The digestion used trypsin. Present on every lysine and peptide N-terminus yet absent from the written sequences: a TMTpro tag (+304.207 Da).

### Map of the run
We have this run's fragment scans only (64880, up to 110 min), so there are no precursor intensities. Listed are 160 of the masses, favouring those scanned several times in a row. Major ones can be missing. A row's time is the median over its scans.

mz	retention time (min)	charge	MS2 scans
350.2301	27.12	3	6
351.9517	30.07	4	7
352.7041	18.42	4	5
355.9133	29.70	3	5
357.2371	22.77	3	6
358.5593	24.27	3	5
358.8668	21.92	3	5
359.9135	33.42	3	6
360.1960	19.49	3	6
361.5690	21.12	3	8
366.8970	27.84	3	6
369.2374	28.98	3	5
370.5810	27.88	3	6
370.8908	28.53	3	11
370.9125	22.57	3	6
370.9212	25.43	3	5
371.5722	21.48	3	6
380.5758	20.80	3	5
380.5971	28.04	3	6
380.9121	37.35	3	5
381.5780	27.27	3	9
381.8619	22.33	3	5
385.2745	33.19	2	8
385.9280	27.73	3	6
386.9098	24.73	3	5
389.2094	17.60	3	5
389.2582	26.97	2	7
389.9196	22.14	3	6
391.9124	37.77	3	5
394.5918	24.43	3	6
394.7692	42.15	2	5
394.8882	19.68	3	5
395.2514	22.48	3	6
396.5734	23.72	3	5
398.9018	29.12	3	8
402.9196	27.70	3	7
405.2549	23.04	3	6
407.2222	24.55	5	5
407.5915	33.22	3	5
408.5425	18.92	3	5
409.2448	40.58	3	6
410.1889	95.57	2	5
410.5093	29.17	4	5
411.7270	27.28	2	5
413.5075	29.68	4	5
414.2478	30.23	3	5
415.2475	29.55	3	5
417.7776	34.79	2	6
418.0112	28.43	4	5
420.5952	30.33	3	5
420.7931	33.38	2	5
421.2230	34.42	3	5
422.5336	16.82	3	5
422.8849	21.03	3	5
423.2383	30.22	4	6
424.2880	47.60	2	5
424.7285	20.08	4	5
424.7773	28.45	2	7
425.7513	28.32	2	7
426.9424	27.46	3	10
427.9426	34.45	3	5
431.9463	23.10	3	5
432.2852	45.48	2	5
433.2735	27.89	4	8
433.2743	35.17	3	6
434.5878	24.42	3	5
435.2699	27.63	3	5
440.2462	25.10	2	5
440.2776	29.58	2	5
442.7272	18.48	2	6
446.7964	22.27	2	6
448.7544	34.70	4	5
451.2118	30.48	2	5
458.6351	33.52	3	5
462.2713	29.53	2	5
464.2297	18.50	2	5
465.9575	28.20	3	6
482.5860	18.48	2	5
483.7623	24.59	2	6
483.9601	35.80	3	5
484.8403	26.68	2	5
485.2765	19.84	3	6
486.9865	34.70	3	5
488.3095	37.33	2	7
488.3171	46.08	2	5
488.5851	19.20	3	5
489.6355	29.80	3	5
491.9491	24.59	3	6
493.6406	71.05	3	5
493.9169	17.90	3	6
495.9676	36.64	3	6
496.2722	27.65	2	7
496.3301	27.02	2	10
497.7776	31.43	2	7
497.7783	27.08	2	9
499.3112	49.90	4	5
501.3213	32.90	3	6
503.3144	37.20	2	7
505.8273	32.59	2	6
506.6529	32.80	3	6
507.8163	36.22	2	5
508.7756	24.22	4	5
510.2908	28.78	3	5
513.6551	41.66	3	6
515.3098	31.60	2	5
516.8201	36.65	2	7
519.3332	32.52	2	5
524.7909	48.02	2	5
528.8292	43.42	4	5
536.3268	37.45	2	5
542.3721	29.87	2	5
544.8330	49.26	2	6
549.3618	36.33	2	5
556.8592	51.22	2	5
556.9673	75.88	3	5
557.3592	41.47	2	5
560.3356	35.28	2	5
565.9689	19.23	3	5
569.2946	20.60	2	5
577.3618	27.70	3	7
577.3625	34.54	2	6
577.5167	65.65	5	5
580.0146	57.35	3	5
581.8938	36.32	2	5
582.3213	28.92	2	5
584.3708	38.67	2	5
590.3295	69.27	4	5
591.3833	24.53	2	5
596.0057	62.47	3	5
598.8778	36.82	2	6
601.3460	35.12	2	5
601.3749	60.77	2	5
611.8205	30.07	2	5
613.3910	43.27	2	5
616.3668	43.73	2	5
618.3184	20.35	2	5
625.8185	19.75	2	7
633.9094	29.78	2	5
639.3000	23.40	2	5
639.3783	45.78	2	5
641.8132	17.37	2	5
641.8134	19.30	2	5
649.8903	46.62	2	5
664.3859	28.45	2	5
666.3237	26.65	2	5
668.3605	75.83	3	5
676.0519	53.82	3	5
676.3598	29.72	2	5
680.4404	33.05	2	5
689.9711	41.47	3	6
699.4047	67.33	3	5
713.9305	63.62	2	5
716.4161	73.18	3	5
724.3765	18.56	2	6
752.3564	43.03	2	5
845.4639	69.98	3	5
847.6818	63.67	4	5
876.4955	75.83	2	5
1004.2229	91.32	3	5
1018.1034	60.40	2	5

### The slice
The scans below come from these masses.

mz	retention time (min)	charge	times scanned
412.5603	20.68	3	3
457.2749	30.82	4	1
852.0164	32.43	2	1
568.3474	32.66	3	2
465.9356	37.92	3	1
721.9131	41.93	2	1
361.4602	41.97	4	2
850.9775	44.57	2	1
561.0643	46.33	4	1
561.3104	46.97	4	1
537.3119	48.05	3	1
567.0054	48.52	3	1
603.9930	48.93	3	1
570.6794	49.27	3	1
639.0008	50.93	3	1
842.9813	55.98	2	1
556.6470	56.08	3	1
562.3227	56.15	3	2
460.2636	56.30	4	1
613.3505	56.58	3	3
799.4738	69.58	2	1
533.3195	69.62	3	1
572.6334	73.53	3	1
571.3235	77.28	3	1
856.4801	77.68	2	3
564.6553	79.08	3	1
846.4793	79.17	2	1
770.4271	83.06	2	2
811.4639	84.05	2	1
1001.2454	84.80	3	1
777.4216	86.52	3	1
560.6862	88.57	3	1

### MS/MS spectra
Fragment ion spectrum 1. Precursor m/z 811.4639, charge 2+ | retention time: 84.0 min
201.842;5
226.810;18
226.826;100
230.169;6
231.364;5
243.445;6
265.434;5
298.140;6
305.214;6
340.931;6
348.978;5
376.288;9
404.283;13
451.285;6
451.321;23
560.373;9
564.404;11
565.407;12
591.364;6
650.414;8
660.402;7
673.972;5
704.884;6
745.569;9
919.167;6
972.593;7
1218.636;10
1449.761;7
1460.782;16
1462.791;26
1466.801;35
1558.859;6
Rank 1: no reliable match

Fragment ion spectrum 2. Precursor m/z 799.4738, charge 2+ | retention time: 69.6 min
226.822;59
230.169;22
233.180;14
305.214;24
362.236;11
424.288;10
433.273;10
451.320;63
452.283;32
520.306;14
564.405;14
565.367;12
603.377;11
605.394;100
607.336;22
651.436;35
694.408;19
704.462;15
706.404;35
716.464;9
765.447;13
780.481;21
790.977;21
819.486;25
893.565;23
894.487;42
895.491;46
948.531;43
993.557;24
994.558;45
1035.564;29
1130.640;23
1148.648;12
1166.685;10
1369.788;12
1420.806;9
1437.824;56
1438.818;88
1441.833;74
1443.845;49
Rank 1: FIEAEVPGK [secure, 99%]
Fragment matches: y1 = 451.320 | y3 = 605.394 | y4 = 704.462 | b1 = 452.283 | b2 = 565.367 | b3 = 694.408 | b4 = 765.447 | b5 = 894.487 | b6 = 993.557 | a1 = 424.288 | cleaved tag = 305.214 | b5 M+1 = 895.491

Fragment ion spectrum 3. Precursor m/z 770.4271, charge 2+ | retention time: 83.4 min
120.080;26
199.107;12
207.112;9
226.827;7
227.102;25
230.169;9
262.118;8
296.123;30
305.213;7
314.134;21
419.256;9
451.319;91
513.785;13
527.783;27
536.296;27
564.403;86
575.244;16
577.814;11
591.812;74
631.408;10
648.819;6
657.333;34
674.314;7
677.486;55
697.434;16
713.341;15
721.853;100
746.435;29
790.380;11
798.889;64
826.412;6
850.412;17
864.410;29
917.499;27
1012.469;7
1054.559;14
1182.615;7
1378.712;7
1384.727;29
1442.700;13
Rank 1: EFFDAVPALAR [uncertain, 60%]; or another sequence or form [uncertain, 40%]
Fragment matches: y7 = 697.434 | Imm-F = 120.080 | cleaved tag = 305.213

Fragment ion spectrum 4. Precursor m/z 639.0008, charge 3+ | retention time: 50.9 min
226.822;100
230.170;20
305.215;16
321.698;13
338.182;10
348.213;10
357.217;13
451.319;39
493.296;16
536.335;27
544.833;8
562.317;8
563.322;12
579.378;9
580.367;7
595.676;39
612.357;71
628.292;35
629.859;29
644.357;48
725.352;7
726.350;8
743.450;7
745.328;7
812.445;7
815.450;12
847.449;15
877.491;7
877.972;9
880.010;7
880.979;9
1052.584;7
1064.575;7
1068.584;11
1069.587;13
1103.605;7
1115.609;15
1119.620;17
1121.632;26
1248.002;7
Rank 1: unassigned

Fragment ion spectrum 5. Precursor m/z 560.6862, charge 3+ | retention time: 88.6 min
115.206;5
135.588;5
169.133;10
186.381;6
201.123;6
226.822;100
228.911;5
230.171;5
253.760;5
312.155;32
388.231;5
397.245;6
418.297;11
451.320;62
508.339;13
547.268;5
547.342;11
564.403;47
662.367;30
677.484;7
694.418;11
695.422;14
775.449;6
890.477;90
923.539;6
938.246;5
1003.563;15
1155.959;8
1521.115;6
Rank 1: LQ[+0.9840]DIDLLIK [secure, 99%]
Fragment matches: y1 = 451.320 | y2 = 564.403 | y3 = 677.484 | b1 = 418.297 | b2 = 547.342 | b3 = 662.367 | b4 = 775.449 | b5 = 890.477 | b6 = 1003.563

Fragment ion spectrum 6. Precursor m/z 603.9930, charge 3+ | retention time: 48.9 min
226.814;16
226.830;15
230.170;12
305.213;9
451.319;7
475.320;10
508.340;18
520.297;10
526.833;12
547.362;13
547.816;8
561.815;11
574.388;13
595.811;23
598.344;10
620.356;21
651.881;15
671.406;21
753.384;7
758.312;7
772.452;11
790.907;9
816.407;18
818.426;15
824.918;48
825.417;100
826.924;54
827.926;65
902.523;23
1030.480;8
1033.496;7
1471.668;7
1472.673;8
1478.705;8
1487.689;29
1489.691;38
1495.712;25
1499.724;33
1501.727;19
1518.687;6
Rank 1: SIDKYSMSDR [probable, 90%]
Fragment matches: y6 = 758.312 | y7 2+ = 595.811 | b3 = 620.356 | b4 2+ = 526.833 | b6 2+ = 651.881 | b9 2+ = 818.426 | cleaved tag = 305.213
Likely co-fragmented peptide: AVVVGGDHTYGK, charge 3, m/z 604.35; its peaks: y1 = 451.319 | b2 = 475.320 | y2 = 508.340 | b3 = 574.388 | y3 = 671.406 | y4 = 772.452 | b7 = 902.523

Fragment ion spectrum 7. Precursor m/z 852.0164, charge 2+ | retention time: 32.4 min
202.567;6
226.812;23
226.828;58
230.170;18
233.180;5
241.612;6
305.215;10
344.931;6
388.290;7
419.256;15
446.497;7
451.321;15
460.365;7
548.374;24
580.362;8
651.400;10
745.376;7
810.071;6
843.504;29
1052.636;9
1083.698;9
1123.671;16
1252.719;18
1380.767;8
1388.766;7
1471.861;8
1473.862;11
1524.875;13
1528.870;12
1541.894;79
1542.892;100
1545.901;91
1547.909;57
Rank 1: NSNKAEK [secure, 98%]
Fragment matches: y1 = 451.321 | y2 = 580.362 | y3 = 651.400 | y4 = 1083.698 | b1 = 419.256 | b4 = 1052.636 | b5 = 1123.671 | b6 = 1252.719 | p-NH3 2+ = 843.504 | cleaved tag = 305.215

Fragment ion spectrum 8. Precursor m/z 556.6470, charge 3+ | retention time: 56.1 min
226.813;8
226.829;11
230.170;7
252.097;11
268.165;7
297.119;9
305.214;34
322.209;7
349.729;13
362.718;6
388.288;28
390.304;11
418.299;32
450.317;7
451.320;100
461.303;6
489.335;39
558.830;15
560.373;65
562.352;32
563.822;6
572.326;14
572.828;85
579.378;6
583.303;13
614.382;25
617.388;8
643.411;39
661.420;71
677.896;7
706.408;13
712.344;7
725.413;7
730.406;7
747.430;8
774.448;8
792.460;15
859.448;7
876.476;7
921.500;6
Rank 1: IAATMEN[-17.0265]AQK [favoured, 70%]; or another sequence or form [outside chance, 30%]
Fragment matches: y1 = 451.320 | y2 = 579.378 | y4 = 747.430 | y5 = 876.476 | b1 = 418.299 | b2 = 489.335 | b3 = 560.373 | b4 = 661.420 | b5 = 792.460 | b6 = 921.500 | y2-NH3 = 562.352 | y4-NH3 = 730.406 | y5-NH3 = 859.448 | b4-H2O = 643.411 | b5-H2O = 774.448 | a1 = 390.304 | int N[-17.0265]AQ = 297.119 | cleaved tag = 305.214

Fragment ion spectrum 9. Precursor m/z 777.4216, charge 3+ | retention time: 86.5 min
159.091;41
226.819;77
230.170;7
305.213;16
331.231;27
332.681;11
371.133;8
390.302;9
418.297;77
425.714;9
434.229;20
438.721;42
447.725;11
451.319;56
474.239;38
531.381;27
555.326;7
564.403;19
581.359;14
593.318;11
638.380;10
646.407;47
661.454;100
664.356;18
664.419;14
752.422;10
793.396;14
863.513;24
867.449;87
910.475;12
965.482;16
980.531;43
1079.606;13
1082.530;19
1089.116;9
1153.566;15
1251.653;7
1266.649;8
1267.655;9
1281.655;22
Rank 1: LYGNDLVSDWSDPLK [secure, 99%]
Fragment matches: y1 = 451.319 | y2 = 564.403 | y3 = 661.454 | y3 2+ = 331.231 | y5 = 863.513 | y8 = 1251.653 | b1 = 418.297 | b2 = 581.359 | b3 = 638.380 | b4 = 752.422 | b5 = 867.449 | b6 = 980.531 | b7 = 1079.606 | b9 = 1281.655 | a1 = 390.302 | Imm-W = 159.091 | cleaved tag = 305.213

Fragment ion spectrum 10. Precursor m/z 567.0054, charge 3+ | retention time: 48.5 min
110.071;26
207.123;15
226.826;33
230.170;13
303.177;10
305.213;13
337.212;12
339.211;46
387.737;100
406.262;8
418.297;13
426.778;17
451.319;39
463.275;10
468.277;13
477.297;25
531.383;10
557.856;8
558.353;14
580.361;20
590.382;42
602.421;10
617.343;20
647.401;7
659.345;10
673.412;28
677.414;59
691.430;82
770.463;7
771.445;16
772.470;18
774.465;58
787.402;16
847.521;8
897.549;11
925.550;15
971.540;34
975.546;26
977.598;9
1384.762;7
Rank 1: TALTPHPPQ[+0.9840]K [secure, 99%]
Fragment matches: y1 = 451.319 | y2 = 580.361 | y3 = 677.414 | y3 2+ = 339.211 | y4 = 774.465 | y4 2+ = 387.737 | b1 = 406.262 | b2 = 477.297 | b3 = 590.382 | b4 = 691.430 | b6 2+ = 463.275 | b4-H2O = 673.412 | Imm-H = 110.071 | cleaved tag = 305.213

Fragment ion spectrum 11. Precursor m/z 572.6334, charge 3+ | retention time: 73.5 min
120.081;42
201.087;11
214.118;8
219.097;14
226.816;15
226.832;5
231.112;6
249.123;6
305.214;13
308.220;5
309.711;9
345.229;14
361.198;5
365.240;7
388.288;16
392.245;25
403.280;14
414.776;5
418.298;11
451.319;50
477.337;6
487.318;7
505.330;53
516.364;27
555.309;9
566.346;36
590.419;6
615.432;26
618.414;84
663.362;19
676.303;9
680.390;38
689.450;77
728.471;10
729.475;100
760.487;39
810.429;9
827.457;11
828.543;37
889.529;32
Rank 1: LWIDAHADEWR [probable, 90%]
Fragment matches: y2 = 361.198 | y5 = 676.303 | b1 = 418.298 | cleaved tag = 305.214

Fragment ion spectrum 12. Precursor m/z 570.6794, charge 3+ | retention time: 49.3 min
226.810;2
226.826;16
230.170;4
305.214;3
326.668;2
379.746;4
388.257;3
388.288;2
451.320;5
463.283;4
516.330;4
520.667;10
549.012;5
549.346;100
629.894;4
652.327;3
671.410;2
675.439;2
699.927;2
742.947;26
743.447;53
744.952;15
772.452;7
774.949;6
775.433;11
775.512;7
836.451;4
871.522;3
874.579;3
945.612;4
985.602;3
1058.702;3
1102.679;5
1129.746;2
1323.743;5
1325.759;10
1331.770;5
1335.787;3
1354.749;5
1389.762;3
Rank 1: M[+15.9949]EALAVPAKR [probable, 90%]
Fragment matches: y4 = 775.512 | y4 2+ = 388.257 | y5 = 874.579 | y6 = 945.612 | y7 = 1058.702 | y8 = 1129.746 | y9 2+ = 629.894 | b3 = 652.327 | b5 = 836.451 | y4-NH3 2+ = 379.746 | b5-CH4SO = 772.452 | b6-CH4SO = 871.522 | p-CH4SO 3+ = 549.346 | cleaved tag = 305.214

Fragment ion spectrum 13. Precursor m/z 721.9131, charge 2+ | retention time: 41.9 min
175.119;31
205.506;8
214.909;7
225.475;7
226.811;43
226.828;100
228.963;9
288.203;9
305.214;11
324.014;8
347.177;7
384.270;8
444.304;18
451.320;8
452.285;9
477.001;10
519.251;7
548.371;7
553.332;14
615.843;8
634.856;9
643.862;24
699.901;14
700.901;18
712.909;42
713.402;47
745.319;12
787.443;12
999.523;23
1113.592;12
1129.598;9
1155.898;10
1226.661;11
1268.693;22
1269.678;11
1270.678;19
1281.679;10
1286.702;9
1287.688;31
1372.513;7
Rank 1: FTPHPDLRR [secure, 98%]
Fragment matches: y1 = 175.119 | y3 = 444.304 | b1 = 452.285 | b2 = 553.332 | b4 = 787.443 | b6 = 999.523 | b8 2+ = 634.856 | p-H2O 2+ = 712.909 | p-NH3 2+ = 713.402 | cleaved tag = 305.214

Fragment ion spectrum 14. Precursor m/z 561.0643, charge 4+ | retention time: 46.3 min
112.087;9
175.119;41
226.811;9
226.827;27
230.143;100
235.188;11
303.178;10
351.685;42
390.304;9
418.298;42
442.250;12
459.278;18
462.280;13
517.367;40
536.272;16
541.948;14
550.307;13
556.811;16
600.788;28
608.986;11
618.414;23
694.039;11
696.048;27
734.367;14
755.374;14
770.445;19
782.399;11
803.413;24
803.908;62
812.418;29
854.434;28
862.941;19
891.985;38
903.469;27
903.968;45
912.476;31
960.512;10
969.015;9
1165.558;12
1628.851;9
Rank 1: LVTPGIRPQGSEAGDQRR [probable, 90%]
Fragment matches: y1 = 175.119 | y3 = 459.278 | y3 2+ = 230.143 | y6 2+ = 351.685 | y11 2+ = 600.788 | y15 2+ = 812.418 | y15 3+ = 541.948 | y16 2+ = 862.941 | y17 2+ = 912.476 | b1 = 418.298 | b2 = 517.367 | b3 = 618.414 | b12 2+ = 770.445 | b15 2+ = 891.985 | y3-NH3 = 442.250 | y14-NH3 2+ = 755.374 | y15-H2O 2+ = 803.413 | y15-NH3 2+ = 803.908 | y16-NH3 2+ = 854.434 | y17-H2O 2+ = 903.469 | y17-NH3 2+ = 903.968 | a1 = 390.304 | p-NH3 4+ = 556.811 | Imm-R-NH3 = 112.087

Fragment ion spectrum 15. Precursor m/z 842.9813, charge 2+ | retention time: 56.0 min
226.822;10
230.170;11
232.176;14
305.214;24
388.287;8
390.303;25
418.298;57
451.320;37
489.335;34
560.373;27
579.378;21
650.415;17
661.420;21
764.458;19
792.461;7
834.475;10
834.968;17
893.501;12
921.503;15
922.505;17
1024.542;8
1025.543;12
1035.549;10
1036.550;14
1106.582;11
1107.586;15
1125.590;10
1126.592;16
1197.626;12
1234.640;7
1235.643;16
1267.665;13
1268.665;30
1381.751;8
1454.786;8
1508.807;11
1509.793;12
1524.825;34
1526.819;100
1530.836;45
Rank 1: IAATMENAQK [secure, 99%]
Fragment matches: y1 = 451.320 | y2 = 579.378 | y3 = 650.415 | y4 = 764.458 | y5 = 893.501 | y6 = 1024.542 | y7 = 1125.590 | y9 = 1267.665 | b1 = 418.298 | b2 = 489.335 | b3 = 560.373 | b4 = 661.420 | b5 = 792.461 | b6 = 921.503 | b7 = 1035.549 | b8 = 1106.582 | b9 = 1234.640 | y7-H2O = 1107.586 | a1 = 390.303 | p-NH3 2+ = 834.475 | cleaved tag = 305.214 | b6 M+1 = 922.505

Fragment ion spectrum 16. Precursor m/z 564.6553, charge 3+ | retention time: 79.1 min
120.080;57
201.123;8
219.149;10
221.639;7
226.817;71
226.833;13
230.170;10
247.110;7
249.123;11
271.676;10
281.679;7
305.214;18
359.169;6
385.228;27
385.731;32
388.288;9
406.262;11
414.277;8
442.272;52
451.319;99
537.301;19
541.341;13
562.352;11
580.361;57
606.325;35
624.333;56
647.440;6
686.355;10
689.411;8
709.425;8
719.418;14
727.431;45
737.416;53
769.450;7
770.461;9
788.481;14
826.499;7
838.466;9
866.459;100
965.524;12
Rank 1: TMSLEVFEK [secure, 99%]
Fragment matches: y1 = 451.319 | y2 = 580.361 | y3 = 727.431 | y4 = 826.499 | b1 = 406.262 | b2 = 537.301 | b3 = 624.333 | b4 = 737.416 | b5 = 866.459 | b6 = 965.524 | y2-H2O = 562.352 | y2-H2O 2+ = 281.679 | y3-H2O = 709.425 | b3-H2O = 606.325 | a5 = 838.466 | int SL = 201.123 | Imm-F = 120.080 | cleaved tag = 305.214

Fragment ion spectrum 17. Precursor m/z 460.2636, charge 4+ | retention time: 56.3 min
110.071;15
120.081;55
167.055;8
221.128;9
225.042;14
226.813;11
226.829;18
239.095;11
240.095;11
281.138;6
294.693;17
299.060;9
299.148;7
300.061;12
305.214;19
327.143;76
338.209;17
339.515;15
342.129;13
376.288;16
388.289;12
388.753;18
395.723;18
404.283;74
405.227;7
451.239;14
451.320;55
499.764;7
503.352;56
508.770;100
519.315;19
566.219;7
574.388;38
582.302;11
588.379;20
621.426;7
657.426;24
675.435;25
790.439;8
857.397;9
Rank 1: VVATFPEDSHK [secure, 99%]
Fragment matches: y1 = 451.320 | y2 = 588.379 | y2 2+ = 294.693 | y3 2+ = 338.209 | y4 = 790.439 | y4 2+ = 395.723 | y6 2+ = 508.770 | y6 3+ = 339.515 | y7 2+ = 582.302 | b1 = 404.283 | b2 = 503.352 | b3 = 574.388 | b4 = 675.435 | y5-H2O 2+ = 451.239 | y6-H2O 2+ = 499.764 | b4-H2O = 657.426 | a1 = 376.288 | int PED = 342.129 | int PEDSH = 566.219 | Imm-H = 110.071 | Imm-F = 120.081 | cleaved tag = 305.214

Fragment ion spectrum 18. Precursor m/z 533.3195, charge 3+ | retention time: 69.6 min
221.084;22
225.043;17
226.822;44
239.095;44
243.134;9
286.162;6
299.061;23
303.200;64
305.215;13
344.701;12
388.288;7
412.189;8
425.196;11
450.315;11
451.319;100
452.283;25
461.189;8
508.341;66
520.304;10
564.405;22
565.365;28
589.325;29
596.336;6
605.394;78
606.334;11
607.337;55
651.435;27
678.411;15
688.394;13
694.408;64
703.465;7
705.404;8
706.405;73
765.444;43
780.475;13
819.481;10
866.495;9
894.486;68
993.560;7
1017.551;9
The same neutral mass as scan 2, at another charge and at about the same time. The peaks in common include scan 2's b1, b2, b3, b4, b5, b6, y1 and y3.
Rank 1: FIEAEVPGK [secure, 99%]
Fragment matches: y1 = 451.319 | y2 = 508.341 | y3 = 605.394 | y3 2+ = 303.200 | b1 = 452.283 | b2 = 565.365 | b3 = 694.408 | b4 = 765.444 | b5 = 894.486 | b6 = 993.560 | a5 = 866.495 | int IE = 243.134 | cleaved tag = 305.215

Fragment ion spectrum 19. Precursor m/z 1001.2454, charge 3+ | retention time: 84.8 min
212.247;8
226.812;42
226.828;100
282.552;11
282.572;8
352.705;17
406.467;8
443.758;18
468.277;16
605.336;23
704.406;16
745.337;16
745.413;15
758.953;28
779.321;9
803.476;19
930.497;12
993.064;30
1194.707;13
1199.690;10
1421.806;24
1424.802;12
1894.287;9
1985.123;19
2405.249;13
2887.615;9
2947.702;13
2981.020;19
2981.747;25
Rank 1: YHVVTLPEELPLKEASELVAR [probable, 90%]
Fragment matches: y7 = 745.413 | y11 2+ = 758.953 | y15 = 1985.123 | y15 2+ = 993.064 | b1 = 468.277 | b2 = 605.336 | b3 = 704.406 | b3 2+ = 352.705 | b4 = 803.476 | b5-H2O 2+ = 443.758

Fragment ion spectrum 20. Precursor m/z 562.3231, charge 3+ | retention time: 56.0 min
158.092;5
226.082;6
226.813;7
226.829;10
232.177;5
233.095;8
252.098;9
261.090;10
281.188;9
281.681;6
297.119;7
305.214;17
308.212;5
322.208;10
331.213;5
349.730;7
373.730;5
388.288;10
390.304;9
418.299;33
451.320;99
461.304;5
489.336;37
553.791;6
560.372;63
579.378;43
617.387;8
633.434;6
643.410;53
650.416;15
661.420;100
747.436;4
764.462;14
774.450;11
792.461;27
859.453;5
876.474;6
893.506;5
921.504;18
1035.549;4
The same neutral mass as scan 15, in a different charge state and at about the same time. Recurring here: that scan's b5, b6, b7, y1, y2, y3, y4 and y5.
Rank 1: IAATMENAQK [secure, 99%]
Fragment matches: y1 = 451.320 | y2 = 579.378 | y3 = 650.416 | y4 = 764.462 | y5 = 893.506 | b1 = 418.299 | b2 = 489.336 | b3 = 560.372 | b4 = 661.420 | b5 = 792.461 | b6 = 921.504 | b7 = 1035.549 | y2-NH3 2+ = 281.681 | y4-NH3 = 747.436 | y5-NH3 = 876.474 | b4-H2O = 643.410 | b5-H2O = 774.450 | a1 = 390.304 | int TM = 233.095 | int ME = 261.090 | cleaved tag = 305.214

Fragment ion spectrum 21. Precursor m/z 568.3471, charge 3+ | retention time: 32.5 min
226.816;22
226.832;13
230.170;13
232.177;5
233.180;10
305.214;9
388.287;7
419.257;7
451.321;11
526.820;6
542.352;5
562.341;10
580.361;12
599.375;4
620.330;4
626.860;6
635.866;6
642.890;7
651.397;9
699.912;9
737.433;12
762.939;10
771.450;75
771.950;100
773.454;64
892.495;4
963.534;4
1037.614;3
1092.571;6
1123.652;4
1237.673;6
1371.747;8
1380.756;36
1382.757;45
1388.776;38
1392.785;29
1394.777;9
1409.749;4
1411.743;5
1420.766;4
The same neutral mass as scan 7, in a different charge state and at about the same time. Shared peaks include that scan's b1, y1, y2 and y3.
Rank 1: NSNKAEK [probable, 90%]
Fragment matches: y1 = 451.321 | y2 = 580.361 | y3 = 651.397 | y4 2+ = 542.352 | y5 2+ = 599.375 | y6 2+ = 642.890 | b1 = 419.257 | b3 = 620.330 | b4 2+ = 526.820 | b5 2+ = 562.341 | b6 2+ = 626.860 | cleaved tag = 305.214

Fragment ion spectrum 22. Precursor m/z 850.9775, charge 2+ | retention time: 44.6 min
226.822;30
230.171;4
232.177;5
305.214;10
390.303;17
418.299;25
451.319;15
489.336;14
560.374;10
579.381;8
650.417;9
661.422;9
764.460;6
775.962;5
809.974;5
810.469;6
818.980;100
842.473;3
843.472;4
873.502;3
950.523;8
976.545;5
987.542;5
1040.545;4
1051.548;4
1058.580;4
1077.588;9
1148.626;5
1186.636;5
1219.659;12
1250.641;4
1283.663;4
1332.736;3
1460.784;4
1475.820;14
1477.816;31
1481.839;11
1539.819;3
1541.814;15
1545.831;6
Against scan 15, the neutral mass is about 15.99 Da heavier. Shared peaks include scan 15's b1, b2, b3, b4, y1, y2, y3 and y4. Shifted by that mass: scan 15's b7 to 1051.548, b9 to 1250.641, y6 to 1040.545, y9 to 1283.663.
Rank 1: IAATM[+15.9949]ENAQK [secure, 99%]
Fragment matches: y1 = 451.319 | y2 = 579.381 | y3 = 650.417 | y4 = 764.460 | y6 = 1040.545 | y9 = 1283.663 | b1 = 418.299 | b2 = 489.336 | b3 = 560.374 | b4 = 661.422 | b7 = 1051.548 | b9 = 1250.641 | y6-CH4SO = 976.545 | y7-CH4SO = 1077.588 | y8-CH4SO = 1148.626 | y9-CH4SO = 1219.659 | b6-CH4SO = 873.502 | b7-CH4SO = 987.542 | b8-CH4SO = 1058.580 | b9-CH4SO = 1186.636 | a1 = 390.303 | p-CH4SO 2+ = 818.980 | p-NH3 2+ = 842.473 | cleaved tag = 305.214

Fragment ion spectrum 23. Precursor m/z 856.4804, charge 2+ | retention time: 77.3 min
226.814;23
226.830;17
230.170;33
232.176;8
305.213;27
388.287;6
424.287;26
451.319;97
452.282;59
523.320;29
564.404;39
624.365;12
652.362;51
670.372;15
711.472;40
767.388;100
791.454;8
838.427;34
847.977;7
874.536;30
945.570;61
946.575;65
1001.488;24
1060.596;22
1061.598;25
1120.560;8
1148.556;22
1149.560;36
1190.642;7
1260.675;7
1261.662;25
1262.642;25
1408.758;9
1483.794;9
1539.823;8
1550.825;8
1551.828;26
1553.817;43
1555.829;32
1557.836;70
Rank 1: FAEN[+0.9840]AYFIK [secure, 99%]
Fragment matches: y1 = 451.319 | y2 = 564.404 | y3 = 711.472 | y4 = 874.536 | y5 = 945.570 | y6 = 1060.596 | y8 = 1260.675 | b1 = 452.282 | b2 = 523.320 | b3 = 652.362 | b4 = 767.388 | b5 = 838.427 | b6 = 1001.488 | b7 = 1148.556 | a1 = 424.287 | a3 = 624.365 | a7 = 1120.560 | cleaved tag = 305.213 | y5 M+1 = 946.575 | y6 M+1 = 1061.598

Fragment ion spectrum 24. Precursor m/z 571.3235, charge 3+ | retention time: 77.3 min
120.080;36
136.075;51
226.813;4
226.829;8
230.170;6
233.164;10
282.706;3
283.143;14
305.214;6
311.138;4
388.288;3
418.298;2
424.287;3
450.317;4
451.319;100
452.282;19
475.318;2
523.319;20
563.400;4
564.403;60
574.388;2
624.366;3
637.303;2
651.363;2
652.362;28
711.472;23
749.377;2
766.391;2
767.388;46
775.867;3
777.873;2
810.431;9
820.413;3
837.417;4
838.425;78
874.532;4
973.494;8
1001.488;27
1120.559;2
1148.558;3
Same neutral mass as scan 23, at another charge and at about the same time. Shared peaks include that scan's b4, b5, b6, b7, y1, y2, y3 and y4.
Rank 1: FAEN[+0.9840]AYFIK [secure, 99%]
Fragment matches: y1 = 451.319 | y2 = 564.403 | y2 2+ = 282.706 | y3 = 711.472 | y4 = 874.532 | b1 = 452.282 | b2 = 523.319 | b3 = 652.362 | b4 = 767.388 | b5 = 838.425 | b6 = 1001.488 | b7 = 1148.558 | b4-H2O = 749.377 | b5-H2O = 820.413 | a1 = 424.287 | a3 = 624.366 | a5 = 810.431 | a6 = 973.494 | a7 = 1120.559 | int YF-CO = 283.143 | int YF = 311.138 | Imm-F = 120.080 | Imm-Y = 136.075 | cleaved tag = 305.214

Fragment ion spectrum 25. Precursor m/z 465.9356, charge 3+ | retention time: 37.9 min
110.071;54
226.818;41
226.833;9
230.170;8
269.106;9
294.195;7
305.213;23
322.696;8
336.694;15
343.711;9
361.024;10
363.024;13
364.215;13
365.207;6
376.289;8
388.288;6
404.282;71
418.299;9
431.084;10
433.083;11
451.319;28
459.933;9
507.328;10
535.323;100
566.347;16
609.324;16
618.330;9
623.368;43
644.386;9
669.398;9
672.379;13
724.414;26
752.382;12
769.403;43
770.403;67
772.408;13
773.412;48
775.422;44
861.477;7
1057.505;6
Rank 1: VMHTGDK [secure, 99%]
Fragment matches: y1 = 451.319 | y2 = 566.347 | y3 = 623.368 | y4 = 724.414 | y5 = 861.477 | b1 = 404.282 | b2 = 535.323 | b3 = 672.379 | b3 2+ = 336.694 | a1 = 376.289 | a2 = 507.328 | a3 = 644.386 | p-H2O 3+ = 459.933 | int MH = 269.106 | Imm-H = 110.071 | cleaved tag = 305.213

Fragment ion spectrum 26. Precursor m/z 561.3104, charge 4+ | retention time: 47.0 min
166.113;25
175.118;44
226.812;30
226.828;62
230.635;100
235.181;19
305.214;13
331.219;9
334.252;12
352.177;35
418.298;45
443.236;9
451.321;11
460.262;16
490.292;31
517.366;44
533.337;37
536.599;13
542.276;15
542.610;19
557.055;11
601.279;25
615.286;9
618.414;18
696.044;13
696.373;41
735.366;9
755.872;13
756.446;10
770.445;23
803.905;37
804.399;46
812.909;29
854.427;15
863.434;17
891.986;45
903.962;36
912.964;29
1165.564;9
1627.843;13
Relative to scan 14, the neutral mass is about 0.98 Da heavier. The peaks in common include that scan's b1, b2, b3, b12 2+, b15 2+ and y1. Shifted by that mass, divided by the ion's charge: that scan's y3 to 460.262, y3 2+ to 230.635, y6 2+ to 352.177, y11 2+ to 601.279, y15 2+ to 812.909.
Rank 1: LVTPGIRPQGSEAGDQ[+0.9840]RR [probable, 90%]
Fragment matches: y1 = 175.118 | y2 = 331.219 | y2 2+ = 166.113 | y3 = 460.262 | y3 2+ = 230.635 | y6 2+ = 352.177 | y11 2+ = 601.279 | y15 2+ = 812.909 | y15 3+ = 542.276 | y16 2+ = 863.434 | y17 2+ = 912.964 | b1 = 418.298 | b2 = 517.366 | b3 = 618.414 | b12 2+ = 770.445 | b15 2+ = 891.986 | y3-NH3 = 443.236 | y5-NH3 = 615.286 | y14-NH3 2+ = 755.872 | y15-H2O 2+ = 803.905 | y15-NH3 2+ = 804.399 | y16-H2O 2+ = 854.427 | y17-H2O 2+ = 903.962 | p-NH3 4+ = 557.055 | cleaved tag = 305.214 | y15 3+ M+1 = 542.610

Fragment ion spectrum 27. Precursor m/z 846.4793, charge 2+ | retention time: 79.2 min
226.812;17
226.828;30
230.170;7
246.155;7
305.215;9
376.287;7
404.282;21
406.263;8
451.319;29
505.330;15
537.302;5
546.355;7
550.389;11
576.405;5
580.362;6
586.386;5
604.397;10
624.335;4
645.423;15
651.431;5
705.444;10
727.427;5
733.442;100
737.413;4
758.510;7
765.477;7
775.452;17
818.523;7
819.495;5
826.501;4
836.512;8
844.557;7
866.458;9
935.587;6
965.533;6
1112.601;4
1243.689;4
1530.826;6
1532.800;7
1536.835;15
The same neutral mass as scan 16, in a different charge state and at about the same time. Shared peaks include that scan's b3, b4, b5, b6, y1, y2, y3 and y4.
Rank 1: TMSLEVFEK [secure, 99%]
Fragment matches: y1 = 451.319 | y2 = 580.362 | y3 = 727.427 | y4 = 826.501 | b1 = 406.263 | b2 = 537.302 | b3 = 624.335 | b4 = 737.413 | b5 = 866.458 | b6 = 965.533 | b7 = 1112.601 | cleaved tag = 305.215

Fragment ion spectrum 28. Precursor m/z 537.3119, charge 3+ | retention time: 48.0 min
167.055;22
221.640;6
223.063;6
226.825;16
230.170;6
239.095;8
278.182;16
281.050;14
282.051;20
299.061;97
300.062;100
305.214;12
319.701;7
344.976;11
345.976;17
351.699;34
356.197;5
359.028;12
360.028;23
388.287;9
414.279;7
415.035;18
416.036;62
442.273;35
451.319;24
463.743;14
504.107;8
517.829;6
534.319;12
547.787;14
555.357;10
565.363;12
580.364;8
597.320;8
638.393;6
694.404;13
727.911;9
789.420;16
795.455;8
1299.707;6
Rank 1: HLM[+15.9949]LTNEK [secure, 99%]
Fragment matches: y1 = 451.319 | y2 = 580.364 | y3 = 694.404 | y4 = 795.455 | b1 = 442.273 | b1 2+ = 221.640 | b2 = 555.357 | b2 2+ = 278.182 | b3 2+ = 351.699 | b3-CH4SO = 638.393 | a1 = 414.279 | cleaved tag = 305.214

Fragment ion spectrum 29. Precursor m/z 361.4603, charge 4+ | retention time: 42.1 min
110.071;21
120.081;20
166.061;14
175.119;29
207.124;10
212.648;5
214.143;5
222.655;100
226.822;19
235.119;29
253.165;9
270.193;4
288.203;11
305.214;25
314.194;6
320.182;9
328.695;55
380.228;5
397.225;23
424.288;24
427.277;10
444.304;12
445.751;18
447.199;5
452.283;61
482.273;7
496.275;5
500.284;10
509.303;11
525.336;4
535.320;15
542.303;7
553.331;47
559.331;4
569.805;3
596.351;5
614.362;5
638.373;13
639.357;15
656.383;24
The same neutral mass as scan 13, at another charge and at about the same time. Shared peaks include scan 13's b1, b2, y1 and y3.
Rank 1: FTPHPDLRR [secure, 99%]
Fragment matches: y1 = 175.119 | y3 = 444.304 | y3 2+ = 222.655 | y4 = 559.331 | y5 = 656.383 | y5 2+ = 328.695 | y6 2+ = 397.225 | y7 2+ = 445.751 | y8 2+ = 496.275 | b1 = 452.283 | b2 = 553.331 | y2-NH3 = 314.194 | y3-NH3 = 427.277 | y3-NH3 2+ = 214.143 | y4-NH3 = 542.303 | y5-H2O = 638.373 | y5-NH3 = 639.357 | y5-NH3 2+ = 320.182 | b2-H2O = 535.320 | a1 = 424.288 | a2 = 525.336 | int PH-CO = 207.124 | int PH = 235.119 | int LR = 270.193 | int PHPD = 447.199 | int PDLR = 482.273 | Imm-H = 110.071 | Imm-F = 120.081 | cleaved tag = 305.214

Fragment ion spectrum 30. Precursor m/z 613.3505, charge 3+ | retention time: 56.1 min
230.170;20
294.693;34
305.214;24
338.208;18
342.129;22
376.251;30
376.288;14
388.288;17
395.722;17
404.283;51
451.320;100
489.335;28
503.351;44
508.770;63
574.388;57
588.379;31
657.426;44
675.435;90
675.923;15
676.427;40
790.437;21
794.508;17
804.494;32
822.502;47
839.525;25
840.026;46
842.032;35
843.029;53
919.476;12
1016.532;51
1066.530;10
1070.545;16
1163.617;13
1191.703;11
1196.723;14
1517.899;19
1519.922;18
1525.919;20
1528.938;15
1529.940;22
The same neutral mass as scan 17, at another charge and at about the same time. Shared peaks include scan 17's b4, y1, y2, y2 2+, y3 2+, y4, y4 2+ and y6 2+.
Rank 1: VVATFPEDSHK [secure, 99%]
Fragment matches: y1 = 451.320 | y2 = 588.379 | y2 2+ = 294.693 | y3 2+ = 338.208 | y4 = 790.437 | y4 2+ = 395.722 | y5 = 919.476 | y6 = 1016.532 | y6 2+ = 508.770 | b1 = 404.283 | b2 = 503.351 | b3 = 574.388 | b4 = 675.435 | b5 = 822.502 | b8 = 1163.617 | b4-H2O = 657.426 | b5-H2O = 804.494 | a1 = 376.288 | a5 = 794.508 | int PED = 342.129 | cleaved tag = 305.214

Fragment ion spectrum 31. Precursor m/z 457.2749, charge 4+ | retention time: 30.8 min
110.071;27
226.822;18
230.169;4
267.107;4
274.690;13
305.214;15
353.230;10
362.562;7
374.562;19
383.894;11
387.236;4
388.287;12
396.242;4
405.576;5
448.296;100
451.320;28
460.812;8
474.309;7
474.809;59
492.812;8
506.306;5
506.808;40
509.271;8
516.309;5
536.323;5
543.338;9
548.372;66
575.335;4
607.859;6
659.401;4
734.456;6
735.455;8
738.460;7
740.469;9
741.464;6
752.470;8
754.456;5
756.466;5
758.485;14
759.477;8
Rank 1: M[+15.9949]GAKHEPK [secure, 99%]
Fragment matches: y1 = 451.320 | y2 = 548.372 | y2 2+ = 274.690 | b2 = 509.271 | b4 2+ = 506.808 | b5 2+ = 575.335 | b5 3+ = 383.894 | y3-H2O = 659.401 | b3-CH4SO = 516.309 | Imm-H = 110.071 | cleaved tag = 305.214

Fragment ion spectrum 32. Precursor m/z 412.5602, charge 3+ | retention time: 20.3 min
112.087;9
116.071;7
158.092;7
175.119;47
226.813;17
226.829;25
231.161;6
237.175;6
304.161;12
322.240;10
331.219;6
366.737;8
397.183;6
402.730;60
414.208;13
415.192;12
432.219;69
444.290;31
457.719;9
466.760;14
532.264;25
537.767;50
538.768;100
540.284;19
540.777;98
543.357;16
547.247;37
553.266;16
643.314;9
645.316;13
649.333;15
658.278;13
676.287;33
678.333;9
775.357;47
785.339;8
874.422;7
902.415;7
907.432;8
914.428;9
Rank 1: RVEDQER [secure, 99%]
Fragment matches: y1 = 175.119 | y2 = 304.161 | y3 = 432.219 | y4 = 547.247 | y5 = 676.287 | y6 = 775.357 | b1 2+ = 231.161 | b4 2+ = 402.730 | b5 2+ = 466.760 | y1-NH3 = 158.092 | y3-H2O = 414.208 | y3-NH3 = 415.192 | y5-H2O = 658.278 | b2-NH3 = 543.357 | Imm-R-NH3 = 112.087

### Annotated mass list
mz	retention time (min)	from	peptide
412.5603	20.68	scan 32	RVEDQER
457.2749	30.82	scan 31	M[+15.9949]GAKHEPK
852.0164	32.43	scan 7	NSNKAEK
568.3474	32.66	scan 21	NSNKAEK
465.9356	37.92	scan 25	VMHTGDK
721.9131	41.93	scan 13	FTPHPDLRR
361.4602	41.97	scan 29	FTPHPDLRR
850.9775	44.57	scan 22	IAATM[+15.9949]ENAQK
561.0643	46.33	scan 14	LVTPGIRPQGSEAGDQRR
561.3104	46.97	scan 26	LVTPGIRPQGSEAGDQ[+0.9840]RR
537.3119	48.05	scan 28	HLM[+15.9949]LTNEK
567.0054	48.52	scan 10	TALTPHPPQ[+0.9840]K
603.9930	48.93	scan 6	SIDKYSMSDR
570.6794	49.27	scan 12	M[+15.9949]EALAVPAKR
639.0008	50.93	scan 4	unlabelled
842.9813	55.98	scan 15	IAATMENAQK
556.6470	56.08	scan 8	IAATMEN[-17.0265]AQK (uncertain)
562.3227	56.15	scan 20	IAATMENAQK
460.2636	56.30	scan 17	VVATFPEDSHK
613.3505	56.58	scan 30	VVATFPEDSHK
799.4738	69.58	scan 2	FIEAEVPGK
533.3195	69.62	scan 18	FIEAEVPGK
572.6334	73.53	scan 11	LWIDAHADEWR
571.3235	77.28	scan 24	FAEN[+0.9840]AYFIK
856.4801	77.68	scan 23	FAEN[+0.9840]AYFIK
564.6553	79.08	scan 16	TMSLEVFEK
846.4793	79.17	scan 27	TMSLEVFEK
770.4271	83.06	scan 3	EFFDAVPALAR (uncertain)
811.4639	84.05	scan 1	unlabelled
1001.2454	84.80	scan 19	YHVVTLPEELPLKEASELVAR
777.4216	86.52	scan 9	LYGNDLVSDWSDPLK
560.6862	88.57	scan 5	LQ[+0.9840]DIDLLIK